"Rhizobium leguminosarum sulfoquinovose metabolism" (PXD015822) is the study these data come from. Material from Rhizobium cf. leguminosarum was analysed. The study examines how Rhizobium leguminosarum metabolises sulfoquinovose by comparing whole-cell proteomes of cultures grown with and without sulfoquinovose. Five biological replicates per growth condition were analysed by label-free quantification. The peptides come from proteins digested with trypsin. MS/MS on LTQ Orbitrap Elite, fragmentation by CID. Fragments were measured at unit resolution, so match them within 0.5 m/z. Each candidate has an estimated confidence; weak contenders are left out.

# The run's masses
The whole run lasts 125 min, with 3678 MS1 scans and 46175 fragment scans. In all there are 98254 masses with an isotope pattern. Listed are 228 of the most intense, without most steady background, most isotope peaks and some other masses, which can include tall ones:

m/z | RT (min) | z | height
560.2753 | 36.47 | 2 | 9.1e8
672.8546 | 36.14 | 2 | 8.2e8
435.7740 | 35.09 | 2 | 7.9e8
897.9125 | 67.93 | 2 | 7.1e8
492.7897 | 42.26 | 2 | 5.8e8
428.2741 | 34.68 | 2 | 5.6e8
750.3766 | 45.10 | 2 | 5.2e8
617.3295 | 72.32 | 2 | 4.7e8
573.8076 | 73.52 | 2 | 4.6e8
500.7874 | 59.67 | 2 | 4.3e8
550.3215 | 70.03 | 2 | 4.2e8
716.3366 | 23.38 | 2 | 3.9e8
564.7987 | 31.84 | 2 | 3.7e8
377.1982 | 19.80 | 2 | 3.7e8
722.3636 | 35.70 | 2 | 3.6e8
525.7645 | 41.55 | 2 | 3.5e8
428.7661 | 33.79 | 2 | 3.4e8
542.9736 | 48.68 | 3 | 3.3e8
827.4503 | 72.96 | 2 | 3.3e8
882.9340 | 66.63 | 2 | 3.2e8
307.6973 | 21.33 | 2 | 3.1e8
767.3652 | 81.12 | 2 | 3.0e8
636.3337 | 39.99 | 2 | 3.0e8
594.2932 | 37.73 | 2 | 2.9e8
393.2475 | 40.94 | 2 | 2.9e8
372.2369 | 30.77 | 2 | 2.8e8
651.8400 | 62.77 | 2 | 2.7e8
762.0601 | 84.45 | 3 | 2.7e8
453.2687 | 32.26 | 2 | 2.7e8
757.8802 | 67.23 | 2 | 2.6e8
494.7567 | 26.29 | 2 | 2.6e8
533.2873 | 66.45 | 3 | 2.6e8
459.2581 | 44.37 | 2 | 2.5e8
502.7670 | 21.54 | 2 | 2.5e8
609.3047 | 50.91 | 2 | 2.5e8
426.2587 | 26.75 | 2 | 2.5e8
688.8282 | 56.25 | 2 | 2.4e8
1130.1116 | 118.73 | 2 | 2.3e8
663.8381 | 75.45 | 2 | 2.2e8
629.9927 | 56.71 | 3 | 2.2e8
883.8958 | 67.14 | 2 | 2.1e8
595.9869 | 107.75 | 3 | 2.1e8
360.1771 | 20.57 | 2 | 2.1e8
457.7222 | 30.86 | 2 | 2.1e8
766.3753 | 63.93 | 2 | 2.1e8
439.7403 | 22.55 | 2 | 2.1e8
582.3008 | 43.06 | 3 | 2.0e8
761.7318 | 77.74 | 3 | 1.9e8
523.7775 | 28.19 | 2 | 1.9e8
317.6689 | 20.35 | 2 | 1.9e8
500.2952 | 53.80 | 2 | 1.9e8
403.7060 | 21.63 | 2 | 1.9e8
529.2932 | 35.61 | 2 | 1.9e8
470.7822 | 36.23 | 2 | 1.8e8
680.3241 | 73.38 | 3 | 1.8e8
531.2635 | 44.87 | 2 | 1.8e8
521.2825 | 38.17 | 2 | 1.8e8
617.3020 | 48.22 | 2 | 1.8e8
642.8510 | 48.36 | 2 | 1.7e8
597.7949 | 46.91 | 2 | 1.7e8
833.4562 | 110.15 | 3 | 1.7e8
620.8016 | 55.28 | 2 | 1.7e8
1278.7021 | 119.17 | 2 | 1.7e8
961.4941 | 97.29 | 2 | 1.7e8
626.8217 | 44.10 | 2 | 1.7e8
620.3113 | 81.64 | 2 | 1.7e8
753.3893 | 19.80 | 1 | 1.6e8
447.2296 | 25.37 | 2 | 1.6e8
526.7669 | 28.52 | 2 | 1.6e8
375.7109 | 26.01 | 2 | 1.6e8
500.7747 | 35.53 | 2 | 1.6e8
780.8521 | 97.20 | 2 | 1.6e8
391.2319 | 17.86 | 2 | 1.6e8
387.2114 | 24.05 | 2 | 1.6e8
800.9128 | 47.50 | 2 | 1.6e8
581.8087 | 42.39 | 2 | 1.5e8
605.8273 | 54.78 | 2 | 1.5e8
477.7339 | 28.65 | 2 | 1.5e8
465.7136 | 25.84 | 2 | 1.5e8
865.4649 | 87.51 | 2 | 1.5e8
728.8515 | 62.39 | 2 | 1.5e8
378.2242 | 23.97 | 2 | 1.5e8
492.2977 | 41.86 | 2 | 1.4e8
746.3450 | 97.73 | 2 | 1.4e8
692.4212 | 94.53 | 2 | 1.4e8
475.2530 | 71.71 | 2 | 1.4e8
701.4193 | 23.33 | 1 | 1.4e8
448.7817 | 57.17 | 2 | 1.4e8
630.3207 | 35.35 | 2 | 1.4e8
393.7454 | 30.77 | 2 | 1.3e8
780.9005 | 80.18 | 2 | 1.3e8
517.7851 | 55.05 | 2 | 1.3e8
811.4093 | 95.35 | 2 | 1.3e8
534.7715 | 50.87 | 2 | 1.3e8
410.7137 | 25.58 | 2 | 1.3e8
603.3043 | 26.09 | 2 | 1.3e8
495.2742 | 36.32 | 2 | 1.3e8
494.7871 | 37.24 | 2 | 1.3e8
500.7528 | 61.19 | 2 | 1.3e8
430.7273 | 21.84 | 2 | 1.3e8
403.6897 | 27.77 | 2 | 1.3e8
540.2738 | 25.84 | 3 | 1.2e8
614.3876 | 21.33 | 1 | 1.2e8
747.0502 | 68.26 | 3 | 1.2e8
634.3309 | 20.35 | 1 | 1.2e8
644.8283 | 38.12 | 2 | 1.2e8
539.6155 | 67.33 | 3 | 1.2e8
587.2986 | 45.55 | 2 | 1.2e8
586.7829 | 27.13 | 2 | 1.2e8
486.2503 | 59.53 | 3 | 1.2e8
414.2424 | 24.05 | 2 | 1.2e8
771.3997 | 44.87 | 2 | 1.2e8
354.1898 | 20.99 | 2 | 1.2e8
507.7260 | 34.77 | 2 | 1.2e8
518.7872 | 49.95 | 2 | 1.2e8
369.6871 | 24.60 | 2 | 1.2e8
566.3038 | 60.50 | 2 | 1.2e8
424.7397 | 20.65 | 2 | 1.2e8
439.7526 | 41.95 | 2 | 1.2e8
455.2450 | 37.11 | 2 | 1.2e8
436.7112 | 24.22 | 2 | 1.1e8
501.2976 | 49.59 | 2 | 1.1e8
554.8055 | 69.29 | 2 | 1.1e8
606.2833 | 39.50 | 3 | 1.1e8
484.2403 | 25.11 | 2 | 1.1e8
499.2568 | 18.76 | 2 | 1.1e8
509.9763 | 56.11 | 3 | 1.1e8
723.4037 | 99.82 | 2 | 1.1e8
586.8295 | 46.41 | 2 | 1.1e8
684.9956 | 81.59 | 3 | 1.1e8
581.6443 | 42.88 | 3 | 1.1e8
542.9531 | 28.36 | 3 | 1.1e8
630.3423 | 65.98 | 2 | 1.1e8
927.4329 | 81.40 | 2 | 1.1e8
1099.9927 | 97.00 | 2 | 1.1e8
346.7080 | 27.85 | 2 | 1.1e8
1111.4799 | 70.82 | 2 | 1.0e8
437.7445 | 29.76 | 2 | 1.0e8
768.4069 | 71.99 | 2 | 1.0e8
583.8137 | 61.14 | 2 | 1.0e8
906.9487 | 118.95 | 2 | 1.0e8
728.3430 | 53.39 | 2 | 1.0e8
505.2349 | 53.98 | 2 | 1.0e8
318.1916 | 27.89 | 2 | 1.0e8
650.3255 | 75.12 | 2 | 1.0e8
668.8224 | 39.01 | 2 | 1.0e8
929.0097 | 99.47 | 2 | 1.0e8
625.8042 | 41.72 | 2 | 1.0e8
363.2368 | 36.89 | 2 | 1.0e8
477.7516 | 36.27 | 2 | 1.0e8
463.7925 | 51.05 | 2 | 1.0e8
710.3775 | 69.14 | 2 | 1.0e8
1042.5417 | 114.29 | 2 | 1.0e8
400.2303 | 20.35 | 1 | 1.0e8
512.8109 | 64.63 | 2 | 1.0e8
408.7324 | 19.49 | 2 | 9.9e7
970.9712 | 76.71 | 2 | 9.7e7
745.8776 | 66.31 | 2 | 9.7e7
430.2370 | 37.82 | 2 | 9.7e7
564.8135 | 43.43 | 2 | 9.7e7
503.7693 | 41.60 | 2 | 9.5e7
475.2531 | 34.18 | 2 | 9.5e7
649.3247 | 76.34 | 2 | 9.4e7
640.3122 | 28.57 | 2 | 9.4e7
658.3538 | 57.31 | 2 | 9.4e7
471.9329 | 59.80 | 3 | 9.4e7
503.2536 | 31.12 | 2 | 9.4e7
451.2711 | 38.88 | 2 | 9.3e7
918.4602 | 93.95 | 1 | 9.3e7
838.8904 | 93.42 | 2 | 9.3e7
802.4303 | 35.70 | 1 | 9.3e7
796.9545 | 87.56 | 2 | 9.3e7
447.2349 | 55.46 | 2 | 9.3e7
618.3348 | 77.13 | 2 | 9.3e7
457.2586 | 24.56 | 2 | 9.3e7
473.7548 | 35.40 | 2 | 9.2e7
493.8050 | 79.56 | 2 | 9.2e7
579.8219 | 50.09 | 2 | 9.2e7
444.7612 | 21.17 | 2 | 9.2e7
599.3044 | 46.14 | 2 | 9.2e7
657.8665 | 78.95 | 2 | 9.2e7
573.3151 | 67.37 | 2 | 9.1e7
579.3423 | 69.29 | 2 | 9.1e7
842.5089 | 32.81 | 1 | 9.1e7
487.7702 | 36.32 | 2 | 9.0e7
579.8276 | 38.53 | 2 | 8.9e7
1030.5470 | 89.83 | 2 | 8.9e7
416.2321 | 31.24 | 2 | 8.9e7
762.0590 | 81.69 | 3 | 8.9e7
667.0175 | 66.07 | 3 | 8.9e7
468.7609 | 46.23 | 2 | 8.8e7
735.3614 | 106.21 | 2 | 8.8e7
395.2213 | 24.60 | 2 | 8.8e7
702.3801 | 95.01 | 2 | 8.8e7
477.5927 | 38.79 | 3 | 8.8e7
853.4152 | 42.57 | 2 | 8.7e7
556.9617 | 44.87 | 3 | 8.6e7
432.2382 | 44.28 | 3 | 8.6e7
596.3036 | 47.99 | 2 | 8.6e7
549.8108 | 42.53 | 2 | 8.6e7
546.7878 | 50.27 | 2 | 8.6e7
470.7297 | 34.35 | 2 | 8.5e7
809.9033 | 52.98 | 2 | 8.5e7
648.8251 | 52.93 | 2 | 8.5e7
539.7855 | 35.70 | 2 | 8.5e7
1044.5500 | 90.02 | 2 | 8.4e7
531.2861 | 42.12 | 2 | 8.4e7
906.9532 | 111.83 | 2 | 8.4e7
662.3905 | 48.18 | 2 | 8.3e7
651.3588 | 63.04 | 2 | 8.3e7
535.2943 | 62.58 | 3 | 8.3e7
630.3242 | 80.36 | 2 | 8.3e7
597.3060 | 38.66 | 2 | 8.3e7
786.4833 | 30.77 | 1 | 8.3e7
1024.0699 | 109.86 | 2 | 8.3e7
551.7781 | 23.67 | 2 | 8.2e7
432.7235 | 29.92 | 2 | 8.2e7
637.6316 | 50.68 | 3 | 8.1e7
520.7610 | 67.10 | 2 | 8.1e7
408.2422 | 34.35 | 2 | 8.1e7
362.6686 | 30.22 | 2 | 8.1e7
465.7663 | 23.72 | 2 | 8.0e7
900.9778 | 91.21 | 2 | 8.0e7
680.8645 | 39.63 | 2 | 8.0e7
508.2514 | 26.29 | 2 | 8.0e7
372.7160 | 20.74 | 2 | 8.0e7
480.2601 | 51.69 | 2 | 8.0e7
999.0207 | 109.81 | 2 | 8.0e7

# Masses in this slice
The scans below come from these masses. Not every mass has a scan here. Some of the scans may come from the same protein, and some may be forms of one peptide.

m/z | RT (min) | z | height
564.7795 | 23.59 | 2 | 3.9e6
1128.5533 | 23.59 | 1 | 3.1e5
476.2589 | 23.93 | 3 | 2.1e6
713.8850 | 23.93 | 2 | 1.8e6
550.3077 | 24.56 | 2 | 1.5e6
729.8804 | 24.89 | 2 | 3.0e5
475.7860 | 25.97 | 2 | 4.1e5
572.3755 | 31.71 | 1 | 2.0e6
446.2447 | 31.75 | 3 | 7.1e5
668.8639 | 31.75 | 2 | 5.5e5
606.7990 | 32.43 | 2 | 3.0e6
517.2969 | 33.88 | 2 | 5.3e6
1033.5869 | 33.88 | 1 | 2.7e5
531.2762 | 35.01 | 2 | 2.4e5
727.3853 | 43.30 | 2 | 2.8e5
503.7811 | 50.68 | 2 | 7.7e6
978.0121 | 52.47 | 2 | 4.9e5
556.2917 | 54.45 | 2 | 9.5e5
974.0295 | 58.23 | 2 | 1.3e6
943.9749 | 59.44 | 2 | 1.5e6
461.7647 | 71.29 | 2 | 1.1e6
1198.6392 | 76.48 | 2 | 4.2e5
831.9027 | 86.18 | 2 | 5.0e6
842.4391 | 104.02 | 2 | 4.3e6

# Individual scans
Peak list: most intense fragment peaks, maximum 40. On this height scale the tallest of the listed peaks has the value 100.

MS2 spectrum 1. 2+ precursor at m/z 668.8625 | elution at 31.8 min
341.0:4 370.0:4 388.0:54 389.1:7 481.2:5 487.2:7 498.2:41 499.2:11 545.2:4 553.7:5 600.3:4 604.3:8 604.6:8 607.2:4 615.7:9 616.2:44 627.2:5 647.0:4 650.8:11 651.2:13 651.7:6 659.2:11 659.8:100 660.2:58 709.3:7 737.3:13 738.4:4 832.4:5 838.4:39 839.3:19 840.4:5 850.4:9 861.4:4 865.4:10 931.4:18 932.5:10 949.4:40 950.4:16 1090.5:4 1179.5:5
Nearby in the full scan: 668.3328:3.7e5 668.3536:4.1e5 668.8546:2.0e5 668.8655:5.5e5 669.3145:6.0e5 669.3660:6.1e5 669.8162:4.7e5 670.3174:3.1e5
Fragment matches: 659.8 (precursor-H2O^2); 388.0 (y4); 949.4 (b8); 931.4 (b8-H2O); 950.4 (b8 13C); 737.3 (y7); 865.4 (y8); 850.4 (b7); 604.3 (y11^2); 389.1 (y4 13C); 487.2 (y5); 709.3 (a6); 553.7 (y10^2); 832.4 (b7-H2O); 341.0 (b3-H2O); 738.4 (y7 13C)
Assignment: ETQIQHLVPGSK (confidence 0.99)

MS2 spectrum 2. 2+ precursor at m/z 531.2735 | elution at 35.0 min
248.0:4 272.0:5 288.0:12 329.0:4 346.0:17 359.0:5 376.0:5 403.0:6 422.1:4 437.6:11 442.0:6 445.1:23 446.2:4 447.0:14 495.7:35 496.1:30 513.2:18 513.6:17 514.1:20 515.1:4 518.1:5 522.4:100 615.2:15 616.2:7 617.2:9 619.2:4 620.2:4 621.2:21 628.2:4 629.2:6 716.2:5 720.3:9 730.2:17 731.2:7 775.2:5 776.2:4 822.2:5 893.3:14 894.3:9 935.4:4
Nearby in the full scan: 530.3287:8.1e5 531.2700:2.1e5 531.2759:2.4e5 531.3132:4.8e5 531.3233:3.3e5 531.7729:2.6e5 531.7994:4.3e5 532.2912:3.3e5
Fragment matches: 522.4 (precursor-H2O^2); 495.7 (y9^2); 445.1 (y4); 346.0 (y3); 730.2 (y7); 615.2 (y6); 447.0 (b4); 893.3 (y8); 894.3 (y8 13C); 617.2 (b6); 616.2 (y6 13C); 731.2 (y7 13C); 716.2 (b7); 272.0 (y2-NH3); 446.2 (y4 13C); 329.0 (y3-NH3)
Assignment: APYDGIVGNR (confidence 0.99)

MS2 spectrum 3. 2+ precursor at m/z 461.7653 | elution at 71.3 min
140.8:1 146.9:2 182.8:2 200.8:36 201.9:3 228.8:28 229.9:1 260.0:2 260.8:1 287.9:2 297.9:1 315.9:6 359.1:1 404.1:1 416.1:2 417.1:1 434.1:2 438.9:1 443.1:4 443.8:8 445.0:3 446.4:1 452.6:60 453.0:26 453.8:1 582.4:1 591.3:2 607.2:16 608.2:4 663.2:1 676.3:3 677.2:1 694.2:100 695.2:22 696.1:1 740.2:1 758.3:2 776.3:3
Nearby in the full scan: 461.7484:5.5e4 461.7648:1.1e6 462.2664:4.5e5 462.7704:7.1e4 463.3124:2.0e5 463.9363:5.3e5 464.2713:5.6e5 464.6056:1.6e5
Fragment matches: 694.2 (y6); 452.6 (precursor-H2O^2); 200.8 (a2); 228.8 (b2); 695.2 (y6 13C); 607.2 (y5); 315.9 (b3); 443.1 (y4-NH3); 608.2 (y5 13C); 676.3 (y6-H2O); 776.3 (b7); 146.9 (y1); 260.0 (y2); 758.3 (b7-H2O)
Assignment: DLSFTVLK (confidence 0.50); DISFTVLK (confidence 0.50)

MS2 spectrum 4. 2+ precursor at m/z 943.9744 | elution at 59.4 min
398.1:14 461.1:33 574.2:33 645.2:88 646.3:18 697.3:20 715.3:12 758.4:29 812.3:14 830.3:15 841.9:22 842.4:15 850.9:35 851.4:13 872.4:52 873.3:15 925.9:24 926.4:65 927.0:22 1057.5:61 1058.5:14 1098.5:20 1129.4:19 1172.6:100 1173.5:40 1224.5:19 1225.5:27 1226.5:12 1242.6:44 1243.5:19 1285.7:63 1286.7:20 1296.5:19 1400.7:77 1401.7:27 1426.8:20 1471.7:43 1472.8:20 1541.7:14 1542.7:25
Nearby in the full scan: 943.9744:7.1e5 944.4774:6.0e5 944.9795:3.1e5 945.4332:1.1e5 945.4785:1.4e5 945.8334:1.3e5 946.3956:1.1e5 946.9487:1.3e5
Fragment matches: 1172.6 (y11); 645.2 (y6); 1400.7 (y13); 926.4 (b10-H2O or y9-NH3); 1285.7 (y12); 1057.5 (y10); 872.4 (y8); 1242.6 (b13); 1471.7 (y14); 1173.5 (y11 13C); 850.9 (y17^2); 461.1 (y4); 574.2 (y5); 758.4 (y7); 1225.5 (b13-NH3); 1401.7 (y13 13C); 1542.7 (y15); 841.9 (y17-H2O^2); 697.3 (b8-H2O); 1286.7 (y12 13C); 1472.8 (y14 13C); 1426.8 (b15); 1129.4 (b12); 1296.5 (b14-NH3); 1224.5 (b13-H2O); 1243.5 (b13 13C); 646.3 (y6 13C); 873.3 (y8 13C); 830.3 (b9); 1541.7 (b16); 1058.5 (y10 13C); 812.3 (b9-H2O); 398.1 (b5-H2O); 1226.5 (b13-NH3 13C); 715.3 (b8)
Assignment: SVGTAADLDNANIALDQAK (confidence 0.99)

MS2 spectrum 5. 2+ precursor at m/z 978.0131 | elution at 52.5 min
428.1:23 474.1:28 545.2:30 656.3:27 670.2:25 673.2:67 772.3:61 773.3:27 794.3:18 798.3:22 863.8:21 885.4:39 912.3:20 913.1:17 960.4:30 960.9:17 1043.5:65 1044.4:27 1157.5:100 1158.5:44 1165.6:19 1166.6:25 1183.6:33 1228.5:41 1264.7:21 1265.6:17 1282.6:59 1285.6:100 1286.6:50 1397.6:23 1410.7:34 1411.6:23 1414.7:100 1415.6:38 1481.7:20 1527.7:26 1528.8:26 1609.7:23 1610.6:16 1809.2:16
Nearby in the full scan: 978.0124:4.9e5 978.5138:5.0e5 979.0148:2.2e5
Fragment matches: 1157.5 (y11); 1285.6 (y13); 1414.7 (y14); 673.2 (y6); 1043.5 (y10); 772.3 (y7); 1282.6 (b13); 1286.6 (y13 13C); 1158.5 (y11 13C); 1228.5 (y12); 885.4 (y8); 1415.6 (y14 13C); 1410.7 (b14); 1183.6 (b12); 545.2 (y5); 474.1 (y4); 1044.4 (y10 13C); 656.3 (y6-NH3); 773.3 (y7 13C); 1528.8 (y15 13C); 1527.7 (y15); 670.2 (b6); 1411.6 (b14 13C); 428.1 (b4); 1609.7 (b16); 1397.6 (y14-NH3); 798.3 (b8); 863.8 (y17^2); 1481.7 (b15); 912.3 (b9); 1165.6 (b12-H2O); 1610.6 (b16 13C)
Assignment: IDAQIEGANASLVQAQAQK (confidence 0.99)

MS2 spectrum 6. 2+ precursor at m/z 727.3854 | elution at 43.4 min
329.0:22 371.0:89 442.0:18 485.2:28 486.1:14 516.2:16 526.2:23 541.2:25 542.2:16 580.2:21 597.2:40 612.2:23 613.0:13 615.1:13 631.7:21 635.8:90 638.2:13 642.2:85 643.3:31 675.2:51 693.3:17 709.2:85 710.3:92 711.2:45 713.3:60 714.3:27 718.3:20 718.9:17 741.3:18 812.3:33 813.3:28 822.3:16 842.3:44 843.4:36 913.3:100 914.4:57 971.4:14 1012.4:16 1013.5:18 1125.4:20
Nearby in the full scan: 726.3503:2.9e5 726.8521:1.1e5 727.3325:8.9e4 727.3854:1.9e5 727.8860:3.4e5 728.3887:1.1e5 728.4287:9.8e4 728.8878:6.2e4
Fragment matches: 913.3 (y9); 371.0 (b4); 642.2 (y6); 713.3 (y7); 914.4 (y9 13C); 842.3 (y8); 812.3 (b9); 643.3 (y6 13C); 714.3 (y7 13C); 541.2 (b6); 612.2 (b7); 718.3 (precursor-H2O^2); 741.3 (b8); 442.0 (b5); 1012.4 (y10)
Assignment: AEVAAVAEAPVAEAR (confidence 0.90)

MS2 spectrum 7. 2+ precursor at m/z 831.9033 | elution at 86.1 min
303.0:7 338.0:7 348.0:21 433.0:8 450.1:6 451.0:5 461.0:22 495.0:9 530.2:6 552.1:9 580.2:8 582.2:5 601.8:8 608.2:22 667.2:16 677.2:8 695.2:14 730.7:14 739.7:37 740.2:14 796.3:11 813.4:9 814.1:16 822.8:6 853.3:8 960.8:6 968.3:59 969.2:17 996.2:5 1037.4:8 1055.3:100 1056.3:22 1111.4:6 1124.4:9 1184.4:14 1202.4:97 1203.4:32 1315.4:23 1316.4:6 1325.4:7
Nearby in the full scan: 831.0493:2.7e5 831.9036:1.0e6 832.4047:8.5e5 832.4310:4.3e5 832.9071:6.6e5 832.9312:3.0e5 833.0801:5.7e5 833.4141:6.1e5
Fragment matches: no ion series assigned
Assignment: no confident match

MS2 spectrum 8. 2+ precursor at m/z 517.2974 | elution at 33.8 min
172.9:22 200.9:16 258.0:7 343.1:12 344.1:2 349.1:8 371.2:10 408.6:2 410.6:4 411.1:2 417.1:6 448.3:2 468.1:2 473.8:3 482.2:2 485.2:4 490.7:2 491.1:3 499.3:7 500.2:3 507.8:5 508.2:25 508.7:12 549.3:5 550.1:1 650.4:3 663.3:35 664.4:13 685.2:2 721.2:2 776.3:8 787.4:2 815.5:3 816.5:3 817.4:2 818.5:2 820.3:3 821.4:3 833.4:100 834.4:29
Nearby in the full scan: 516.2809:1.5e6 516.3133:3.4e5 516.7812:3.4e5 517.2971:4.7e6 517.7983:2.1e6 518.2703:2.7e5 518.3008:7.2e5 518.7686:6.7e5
Fragment matches: 833.4 (y8); 663.3 (y6); 834.4 (y8 13C); 508.2 (precursor-H2O^2); 172.9 (a2); 200.9 (b2); 664.4 (y6 13C); 343.1 (a4); 371.2 (b4); 776.3 (y7); 349.1 (y3); 258.0 (b3); 417.1 (y8^2); 549.3 (y5); 485.2 (b5); 473.8 (y9^2); 815.5 (y8-H2O); 685.2 (b7); 468.1 (b5-NH3); 550.1 (y5 13C)
Assignment: SLGINTVTTK (confidence 0.99)

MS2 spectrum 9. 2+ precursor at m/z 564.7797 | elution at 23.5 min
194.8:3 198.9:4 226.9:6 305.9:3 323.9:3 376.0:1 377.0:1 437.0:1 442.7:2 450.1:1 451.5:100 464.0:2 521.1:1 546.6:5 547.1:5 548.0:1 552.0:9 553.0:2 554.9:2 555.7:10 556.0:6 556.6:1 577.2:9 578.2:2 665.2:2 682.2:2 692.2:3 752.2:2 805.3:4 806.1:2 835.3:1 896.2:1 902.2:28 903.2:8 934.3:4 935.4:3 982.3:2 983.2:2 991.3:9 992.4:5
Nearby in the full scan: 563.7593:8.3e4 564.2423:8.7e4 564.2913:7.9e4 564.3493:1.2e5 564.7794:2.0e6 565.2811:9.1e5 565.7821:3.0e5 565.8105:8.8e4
Fragment matches: 555.7 (precursor-H2O^2); 552.0 (b5); 991.3 (y9); 577.2 (y5); 992.4 (y9 13C); 934.3 (y8); 805.3 (y7); 323.9 (b3); 305.9 (b3-H2O); 935.4 (y8 13C); 194.8 (b2); 692.2 (y6); 982.3 (b9); 553.0 (b5 13C); 578.2 (y5 13C); 665.2 (b6); 752.2 (b7); 983.2 (b9 13C); 806.1 (y7 13C); 835.3 (b8-H2O)
Assignment: HGELDISTEK (confidence 0.99)

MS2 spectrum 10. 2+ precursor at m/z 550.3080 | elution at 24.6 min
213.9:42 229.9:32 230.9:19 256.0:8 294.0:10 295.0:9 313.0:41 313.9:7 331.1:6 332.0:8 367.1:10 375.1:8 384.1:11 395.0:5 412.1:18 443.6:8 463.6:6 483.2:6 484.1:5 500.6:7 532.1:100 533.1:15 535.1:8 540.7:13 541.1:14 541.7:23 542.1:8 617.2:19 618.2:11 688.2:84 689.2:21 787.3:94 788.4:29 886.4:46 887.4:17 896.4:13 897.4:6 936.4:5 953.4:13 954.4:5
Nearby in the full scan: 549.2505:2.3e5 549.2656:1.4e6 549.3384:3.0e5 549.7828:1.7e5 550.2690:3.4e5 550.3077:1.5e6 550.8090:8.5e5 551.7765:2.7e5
Fragment matches: 787.3 (y7); 688.2 (y6); 886.4 (y8); 213.9 (b2); 313.0 (b3); 788.4 (y7 13C); 689.2 (y6 13C); 617.2 (y5); 412.1 (b4); 887.4 (y8 13C); 541.1 (precursor-H2O^2); 953.4 (b9); 384.1 (a4); 443.6 (y8^2); 375.1 (y3); 500.6 (y9^2); 483.2 (b5); 395.0 (b4-NH3); 936.4 (b9-NH3); 954.4 (b9 13C)
Assignment: VNVVANQEVK (confidence 0.99)

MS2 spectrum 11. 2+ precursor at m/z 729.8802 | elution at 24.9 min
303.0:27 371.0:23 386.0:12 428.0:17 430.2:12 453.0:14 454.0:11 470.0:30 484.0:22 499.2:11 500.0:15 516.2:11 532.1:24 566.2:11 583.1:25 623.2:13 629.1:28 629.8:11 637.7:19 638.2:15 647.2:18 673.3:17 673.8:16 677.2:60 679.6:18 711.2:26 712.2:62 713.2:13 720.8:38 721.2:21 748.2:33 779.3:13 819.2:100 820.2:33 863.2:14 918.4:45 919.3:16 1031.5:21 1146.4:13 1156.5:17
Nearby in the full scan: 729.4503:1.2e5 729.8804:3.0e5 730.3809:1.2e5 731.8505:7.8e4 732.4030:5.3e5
Fragment matches: 819.2 (y7); 918.4 (y8); 720.8 (precursor-H2O^2); 820.2 (y7 13C); 748.2 (y6); 303.0 (y2); 711.2 (b7); 532.1 (y4); 1031.5 (y9); 637.7 (y11^2); 647.2 (y5); 673.3 (y12^2); 428.0 (b4); 1156.5 (b11); 919.3 (y8 13C); 623.2 (b6-NH3); 1146.4 (y10); 516.2 (y9^2)
Assignment: IAQDLVATDNDKR (confidence 0.99)

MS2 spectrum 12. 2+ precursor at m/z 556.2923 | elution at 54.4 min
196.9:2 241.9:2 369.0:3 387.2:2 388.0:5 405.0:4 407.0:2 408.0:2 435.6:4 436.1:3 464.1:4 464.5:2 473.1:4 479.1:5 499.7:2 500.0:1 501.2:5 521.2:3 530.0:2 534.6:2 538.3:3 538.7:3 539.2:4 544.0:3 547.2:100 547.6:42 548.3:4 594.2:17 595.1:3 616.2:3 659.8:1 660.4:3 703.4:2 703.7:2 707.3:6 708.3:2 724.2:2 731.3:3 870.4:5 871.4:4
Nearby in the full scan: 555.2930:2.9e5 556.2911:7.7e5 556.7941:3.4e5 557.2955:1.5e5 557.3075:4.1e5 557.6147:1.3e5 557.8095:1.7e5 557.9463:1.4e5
Fragment matches: 547.2 (precursor-H2O^2); 594.2 (y5); 707.3 (y6); 501.2 (b4-NH3); 870.4 (y7); 479.1 (y4); 388.0 (b3-NH3); 435.6 (y7^2); 405.0 (b3); 595.1 (y5 13C); 616.2 (b5-NH3); 708.3 (y6 13C); 241.9 (b2)
Assignment: QLYIDANFK (confidence 0.85)

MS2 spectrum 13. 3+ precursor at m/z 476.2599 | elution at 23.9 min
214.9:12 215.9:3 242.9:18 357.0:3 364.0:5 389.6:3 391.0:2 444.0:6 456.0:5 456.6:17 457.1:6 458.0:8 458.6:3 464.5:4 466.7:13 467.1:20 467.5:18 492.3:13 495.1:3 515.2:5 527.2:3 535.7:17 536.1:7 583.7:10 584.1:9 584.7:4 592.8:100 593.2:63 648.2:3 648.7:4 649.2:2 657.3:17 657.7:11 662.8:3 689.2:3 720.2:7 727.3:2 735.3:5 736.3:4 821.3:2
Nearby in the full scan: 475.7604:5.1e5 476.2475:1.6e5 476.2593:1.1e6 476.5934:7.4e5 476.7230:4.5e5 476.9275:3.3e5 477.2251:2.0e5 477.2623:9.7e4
Fragment matches: 592.8 (y12^2); 242.9 (b2); 657.3 (y13^2); 456.6 (b9^2 or y9^2); 535.7 (y11^2); 492.3 (y10^2 or b10^2); 214.9 (a2); 583.7 (y12-H2O^2); 364.0 (y7^2); 357.0 (b3); 727.3 (y7)
Assignment: IENSAGKPDAGLVR (confidence 0.99)

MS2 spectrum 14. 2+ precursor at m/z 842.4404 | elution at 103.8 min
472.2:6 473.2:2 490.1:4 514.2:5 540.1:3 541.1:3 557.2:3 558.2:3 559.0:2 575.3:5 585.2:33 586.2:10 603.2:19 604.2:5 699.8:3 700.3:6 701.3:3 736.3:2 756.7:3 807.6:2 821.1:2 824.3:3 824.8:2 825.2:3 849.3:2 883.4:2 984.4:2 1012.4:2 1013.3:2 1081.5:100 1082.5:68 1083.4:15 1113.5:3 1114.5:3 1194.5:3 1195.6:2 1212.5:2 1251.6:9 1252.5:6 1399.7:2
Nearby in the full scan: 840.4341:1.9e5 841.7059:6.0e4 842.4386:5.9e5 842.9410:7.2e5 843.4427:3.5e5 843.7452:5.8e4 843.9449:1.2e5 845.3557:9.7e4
Fragment matches: 1081.5 (y11); 1082.5 (y11 13C); 585.2 (b6-H2O); 603.2 (b6); 586.2 (b6-H2O 13C); 1251.6 (y13); 472.2 (b5-H2O); 700.3 (b7); 1252.5 (y13 13C); 604.2 (b6 13C); 575.3 (a6); 490.1 (b5); 699.8 (y14^2); 1194.5 (y12); 701.3 (b7 13C); 984.4 (y10); 1195.6 (y12 13C)
Assignment: ATLFGIPFDATAGGFAK (confidence 0.90)

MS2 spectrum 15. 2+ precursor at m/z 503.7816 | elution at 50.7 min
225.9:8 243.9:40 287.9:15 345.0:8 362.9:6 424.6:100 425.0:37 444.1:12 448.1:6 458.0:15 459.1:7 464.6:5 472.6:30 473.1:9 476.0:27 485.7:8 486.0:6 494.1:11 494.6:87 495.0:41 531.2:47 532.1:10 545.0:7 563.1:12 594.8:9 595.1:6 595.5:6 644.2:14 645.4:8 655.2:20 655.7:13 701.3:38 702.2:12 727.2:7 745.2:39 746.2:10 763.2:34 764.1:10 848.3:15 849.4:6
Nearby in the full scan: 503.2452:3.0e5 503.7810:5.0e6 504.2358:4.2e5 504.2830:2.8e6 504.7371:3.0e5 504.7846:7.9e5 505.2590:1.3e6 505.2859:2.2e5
Fragment matches: 424.6 (y8^2); 494.6 (precursor-H2O^2); 531.2 (y5); 243.9 (y2); 745.2 (b8-H2O); 701.3 (y7); 763.2 (b8); 476.0 (b5); 458.0 (b5-H2O); 287.9 (b3-H2O); 848.3 (y8); 644.2 (y6); 702.2 (y7 13C); 563.1 (b6); 444.1 (y4); 532.1 (y5 13C); 764.1 (b8 13C); 746.2 (b8-H2O 13C); 225.9 (y2-H2O); 345.0 (b4-H2O); 545.0 (b6-H2O); 448.1 (a5); 849.4 (y8 13C); 362.9 (b4)
Assignment: GTFGISSIPK (confidence 0.99)

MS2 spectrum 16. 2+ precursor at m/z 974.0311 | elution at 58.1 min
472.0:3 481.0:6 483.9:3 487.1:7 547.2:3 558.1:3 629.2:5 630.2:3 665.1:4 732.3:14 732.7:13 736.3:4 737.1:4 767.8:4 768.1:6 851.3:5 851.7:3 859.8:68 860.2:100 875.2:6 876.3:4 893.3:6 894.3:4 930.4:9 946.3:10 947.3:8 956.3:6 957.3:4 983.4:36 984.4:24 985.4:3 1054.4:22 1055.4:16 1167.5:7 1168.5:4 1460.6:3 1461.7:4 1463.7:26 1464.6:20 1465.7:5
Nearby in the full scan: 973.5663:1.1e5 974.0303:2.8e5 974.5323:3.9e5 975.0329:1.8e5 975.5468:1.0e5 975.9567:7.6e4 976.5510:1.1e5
Fragment matches: 860.2 (y19^2); 983.4 (y11); 1463.7 (y16); 984.4 (y11 13C); 1054.4 (y12); 1464.6 (y16 13C); 1055.4 (y12 13C); 732.3 (y16^2); 946.3 (b10-H2O); 487.1 (y5); 1167.5 (y13); 893.3 (b9); 875.2 (b9-H2O); 629.2 (y7); 1168.5 (y13 13C); 767.8 (y17^2); 894.3 (b9 13C); 1461.7 (b16 13C); 1460.6 (b16); 558.1 (y6); 483.9 (b5)
Assignment: EVPSAPAQLAPASVAAPATAK (confidence 0.90)

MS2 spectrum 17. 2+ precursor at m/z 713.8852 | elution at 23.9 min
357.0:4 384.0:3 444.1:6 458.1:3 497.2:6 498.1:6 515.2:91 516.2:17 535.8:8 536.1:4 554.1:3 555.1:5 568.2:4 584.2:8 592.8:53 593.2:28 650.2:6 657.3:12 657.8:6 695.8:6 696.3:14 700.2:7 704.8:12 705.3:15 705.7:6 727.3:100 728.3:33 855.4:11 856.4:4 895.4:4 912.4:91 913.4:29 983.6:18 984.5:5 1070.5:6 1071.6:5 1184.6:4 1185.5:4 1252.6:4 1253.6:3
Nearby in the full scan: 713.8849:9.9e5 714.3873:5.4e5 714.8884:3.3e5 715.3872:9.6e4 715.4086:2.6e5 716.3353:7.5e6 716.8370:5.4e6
Same neutral mass as scan 13, in a different charge state and at about the same time. Recurring here: scan 13's b3, y7, y11^2, y12^2 and y13^2.
Fragment matches: 727.3 (y7); 912.4 (y9 or b9); 515.2 (b5 or y5); 592.8 (y12^2); 728.3 (y7 13C); 983.6 (y10 or b10); 704.8 (precursor-H2O^2); 657.3 (y13^2); 855.4 (y8); 535.8 (y11^2); 700.2 (b7); 498.1 (b5-NH3); 1070.5 (y11); 555.1 (b6-NH3); 1071.6 (y11 13C); 1184.6 (y12); 357.0 (b3); 1252.6 (b13); 856.4 (y8 13C); 1185.5 (y12 13C); 1253.6 (b13 13C); 554.1 (b6-H2O)
Assignment: IENSAGKPDAGLVR (confidence 0.99)

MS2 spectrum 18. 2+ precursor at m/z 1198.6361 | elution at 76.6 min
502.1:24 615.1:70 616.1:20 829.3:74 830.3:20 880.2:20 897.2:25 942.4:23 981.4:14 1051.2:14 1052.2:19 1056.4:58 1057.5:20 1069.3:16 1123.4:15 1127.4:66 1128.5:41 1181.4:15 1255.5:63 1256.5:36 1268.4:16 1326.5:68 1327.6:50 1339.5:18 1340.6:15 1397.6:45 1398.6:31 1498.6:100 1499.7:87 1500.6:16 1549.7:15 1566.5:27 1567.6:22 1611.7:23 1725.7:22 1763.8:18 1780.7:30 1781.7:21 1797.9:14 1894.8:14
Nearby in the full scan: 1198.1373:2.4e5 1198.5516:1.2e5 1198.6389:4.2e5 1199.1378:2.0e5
Fragment matches: 1498.6 (y14); 1499.7 (y14 13C); 829.3 (y7); 615.1 (y5); 1326.5 (y12); 1127.4 (y10); 1255.5 (y11); 1056.4 (y9); 1327.6 (y12 13C); 1397.6 (y13); 1128.5 (y10 13C); 1256.5 (y11 13C); 1398.6 (y13 13C); 1780.7 (b19); 1566.5 (b17); 897.2 (b10); 502.1 (y4); 942.4 (y8); 1611.7 (y15); 1725.7 (y16); 1567.6 (b17 13C); 1781.7 (b19 13C); 830.3 (y7 13C); 616.1 (y5 13C); 880.2 (b10-NH3); 1057.5 (y9 13C); 1052.2 (b12-NH3); 1763.8 (b19-NH3); 1339.5 (b15); 1069.3 (b12); 1268.4 (b14); 1340.6 (b15 13C); 1123.4 (b13-NH3); 1894.8 (y18-NH3); 981.4 (b11-NH3)
Assignment: ANLAGGDANITAAQANITILQAQR at M+1 (confidence 0.95)

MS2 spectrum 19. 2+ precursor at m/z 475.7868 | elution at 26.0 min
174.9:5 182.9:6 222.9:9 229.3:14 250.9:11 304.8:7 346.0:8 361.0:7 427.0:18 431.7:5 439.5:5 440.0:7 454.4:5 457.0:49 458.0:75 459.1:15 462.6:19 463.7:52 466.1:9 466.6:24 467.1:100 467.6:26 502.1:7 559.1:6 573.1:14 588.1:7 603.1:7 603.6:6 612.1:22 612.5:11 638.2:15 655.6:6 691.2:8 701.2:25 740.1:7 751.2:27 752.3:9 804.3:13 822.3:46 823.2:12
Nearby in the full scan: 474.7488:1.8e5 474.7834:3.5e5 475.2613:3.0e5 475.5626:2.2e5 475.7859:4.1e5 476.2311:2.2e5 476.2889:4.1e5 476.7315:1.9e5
Fragment matches: 467.1 (precursor-H2O^2); 457.0 (b5); 822.3 (y8); 751.2 (y7); 467.6 (precursor-NH3^2); 638.2 (y6); 804.3 (b8); 823.2 (y8 13C); 752.3 (y7 13C); 691.2 (b7); 440.0 (b5-NH3); 182.9 (b2-NH3)
Assignment: KAISGSFIK (confidence 0.70)

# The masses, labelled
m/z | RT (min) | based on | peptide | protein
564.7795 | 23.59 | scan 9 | HGELDISTEK | Branched-chain amino acid ABC transporter permease (A0A179BSN3)
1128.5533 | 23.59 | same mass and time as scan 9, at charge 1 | HGELDISTEK | Branched-chain amino acid ABC transporter permease (A0A179BSN3)
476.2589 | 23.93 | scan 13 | IENSAGKPDAGLVR | Branched-chain amino acid ABC transporter permease (A0A179BSN3)
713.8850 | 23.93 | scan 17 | IENSAGKPDAGLVR | Branched-chain amino acid ABC transporter permease (A0A179BSN3)
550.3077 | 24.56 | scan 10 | VNVVANQEVK | HlyD family secretion protein (A0A7Y2R1R2)
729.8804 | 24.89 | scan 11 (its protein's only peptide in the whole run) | IAQDLVATDNDKR | Sugar isomerase (A0A179BUG8) (rests on one peptide)
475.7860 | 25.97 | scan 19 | KAISGSFIK (uncertain) | Branched-chain amino acid ABC transporter permease (A0A179BSN3), if the peptide is right
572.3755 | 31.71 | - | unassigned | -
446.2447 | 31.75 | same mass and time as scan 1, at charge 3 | ETQIQHLVPGSK | HlyD family secretion protein (A0A7Y2R1R2)
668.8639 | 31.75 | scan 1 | ETQIQHLVPGSK | HlyD family secretion protein (A0A7Y2R1R2)
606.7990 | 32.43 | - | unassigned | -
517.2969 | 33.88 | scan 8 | SLGINTVTTK | Branched-chain amino acid ABC transporter permease (A0A179BSN3)
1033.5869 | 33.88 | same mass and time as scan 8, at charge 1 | SLGINTVTTK | Branched-chain amino acid ABC transporter permease (A0A179BSN3)
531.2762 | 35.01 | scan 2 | APYDGIVGNR | HlyD family secretion protein (A0A7Y2R1R2)
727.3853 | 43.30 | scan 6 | AEVAAVAEAPVAEAR | HlyD family secretion protein (A0A7Y2R1R2)
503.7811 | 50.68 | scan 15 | GTFGISSIPK | Branched-chain amino acid ABC transporter permease (A0A179BSN3)
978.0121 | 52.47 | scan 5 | IDAQIEGANASLVQAQAQK | HlyD family secretion protein (A0A7Y2R1R2)
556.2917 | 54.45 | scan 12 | QLYIDANFK | HlyD family secretion protein (A0A7Y2R1R2)
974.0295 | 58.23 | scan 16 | EVPSAPAQLAPASVAAPATAK | HlyD family secretion protein (A0A7Y2R1R2)
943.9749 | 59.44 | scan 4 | SVGTAADLDNANIALDQAK | HlyD family secretion protein (A0A7Y2R1R2)
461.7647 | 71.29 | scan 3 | DLSFTVLK (I or L uncertain) | HlyD family secretion protein (A0A7Y2R1R2)
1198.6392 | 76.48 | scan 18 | ANLAGGDANITAAQANITILQAQR at M+1 | HlyD family secretion protein (A0A7Y2R1R2)
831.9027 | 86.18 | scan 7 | unassigned | -
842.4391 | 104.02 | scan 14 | ATLFGIPFDATAGGFAK | Branched-chain amino acid ABC transporter permease (A0A179BSN3)

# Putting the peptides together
- Scans 1, 2, 3, 4, 5, 6, 10, 12, 16 and 18: 10 peptides of HlyD family secretion protein (HLI17_04805, A0A7Y2R1R2, Rhizobium laguerreae). These scans cover residues 24-59, 117-126, 160-178, 202-244, 264-281 and 303-323 of its 404 residues.
- Scans 8, 9, 13, 14, 15 and 17: 5 peptides of Branched-chain amino acid ABC transporter permease (A4U53_19960, A0A179BSN3, Rhizobium leguminosarum). These scans cover residues 4-17, 91-100, 242-268 and 322-331 of its 463 residues. Scan 19 may belong here too.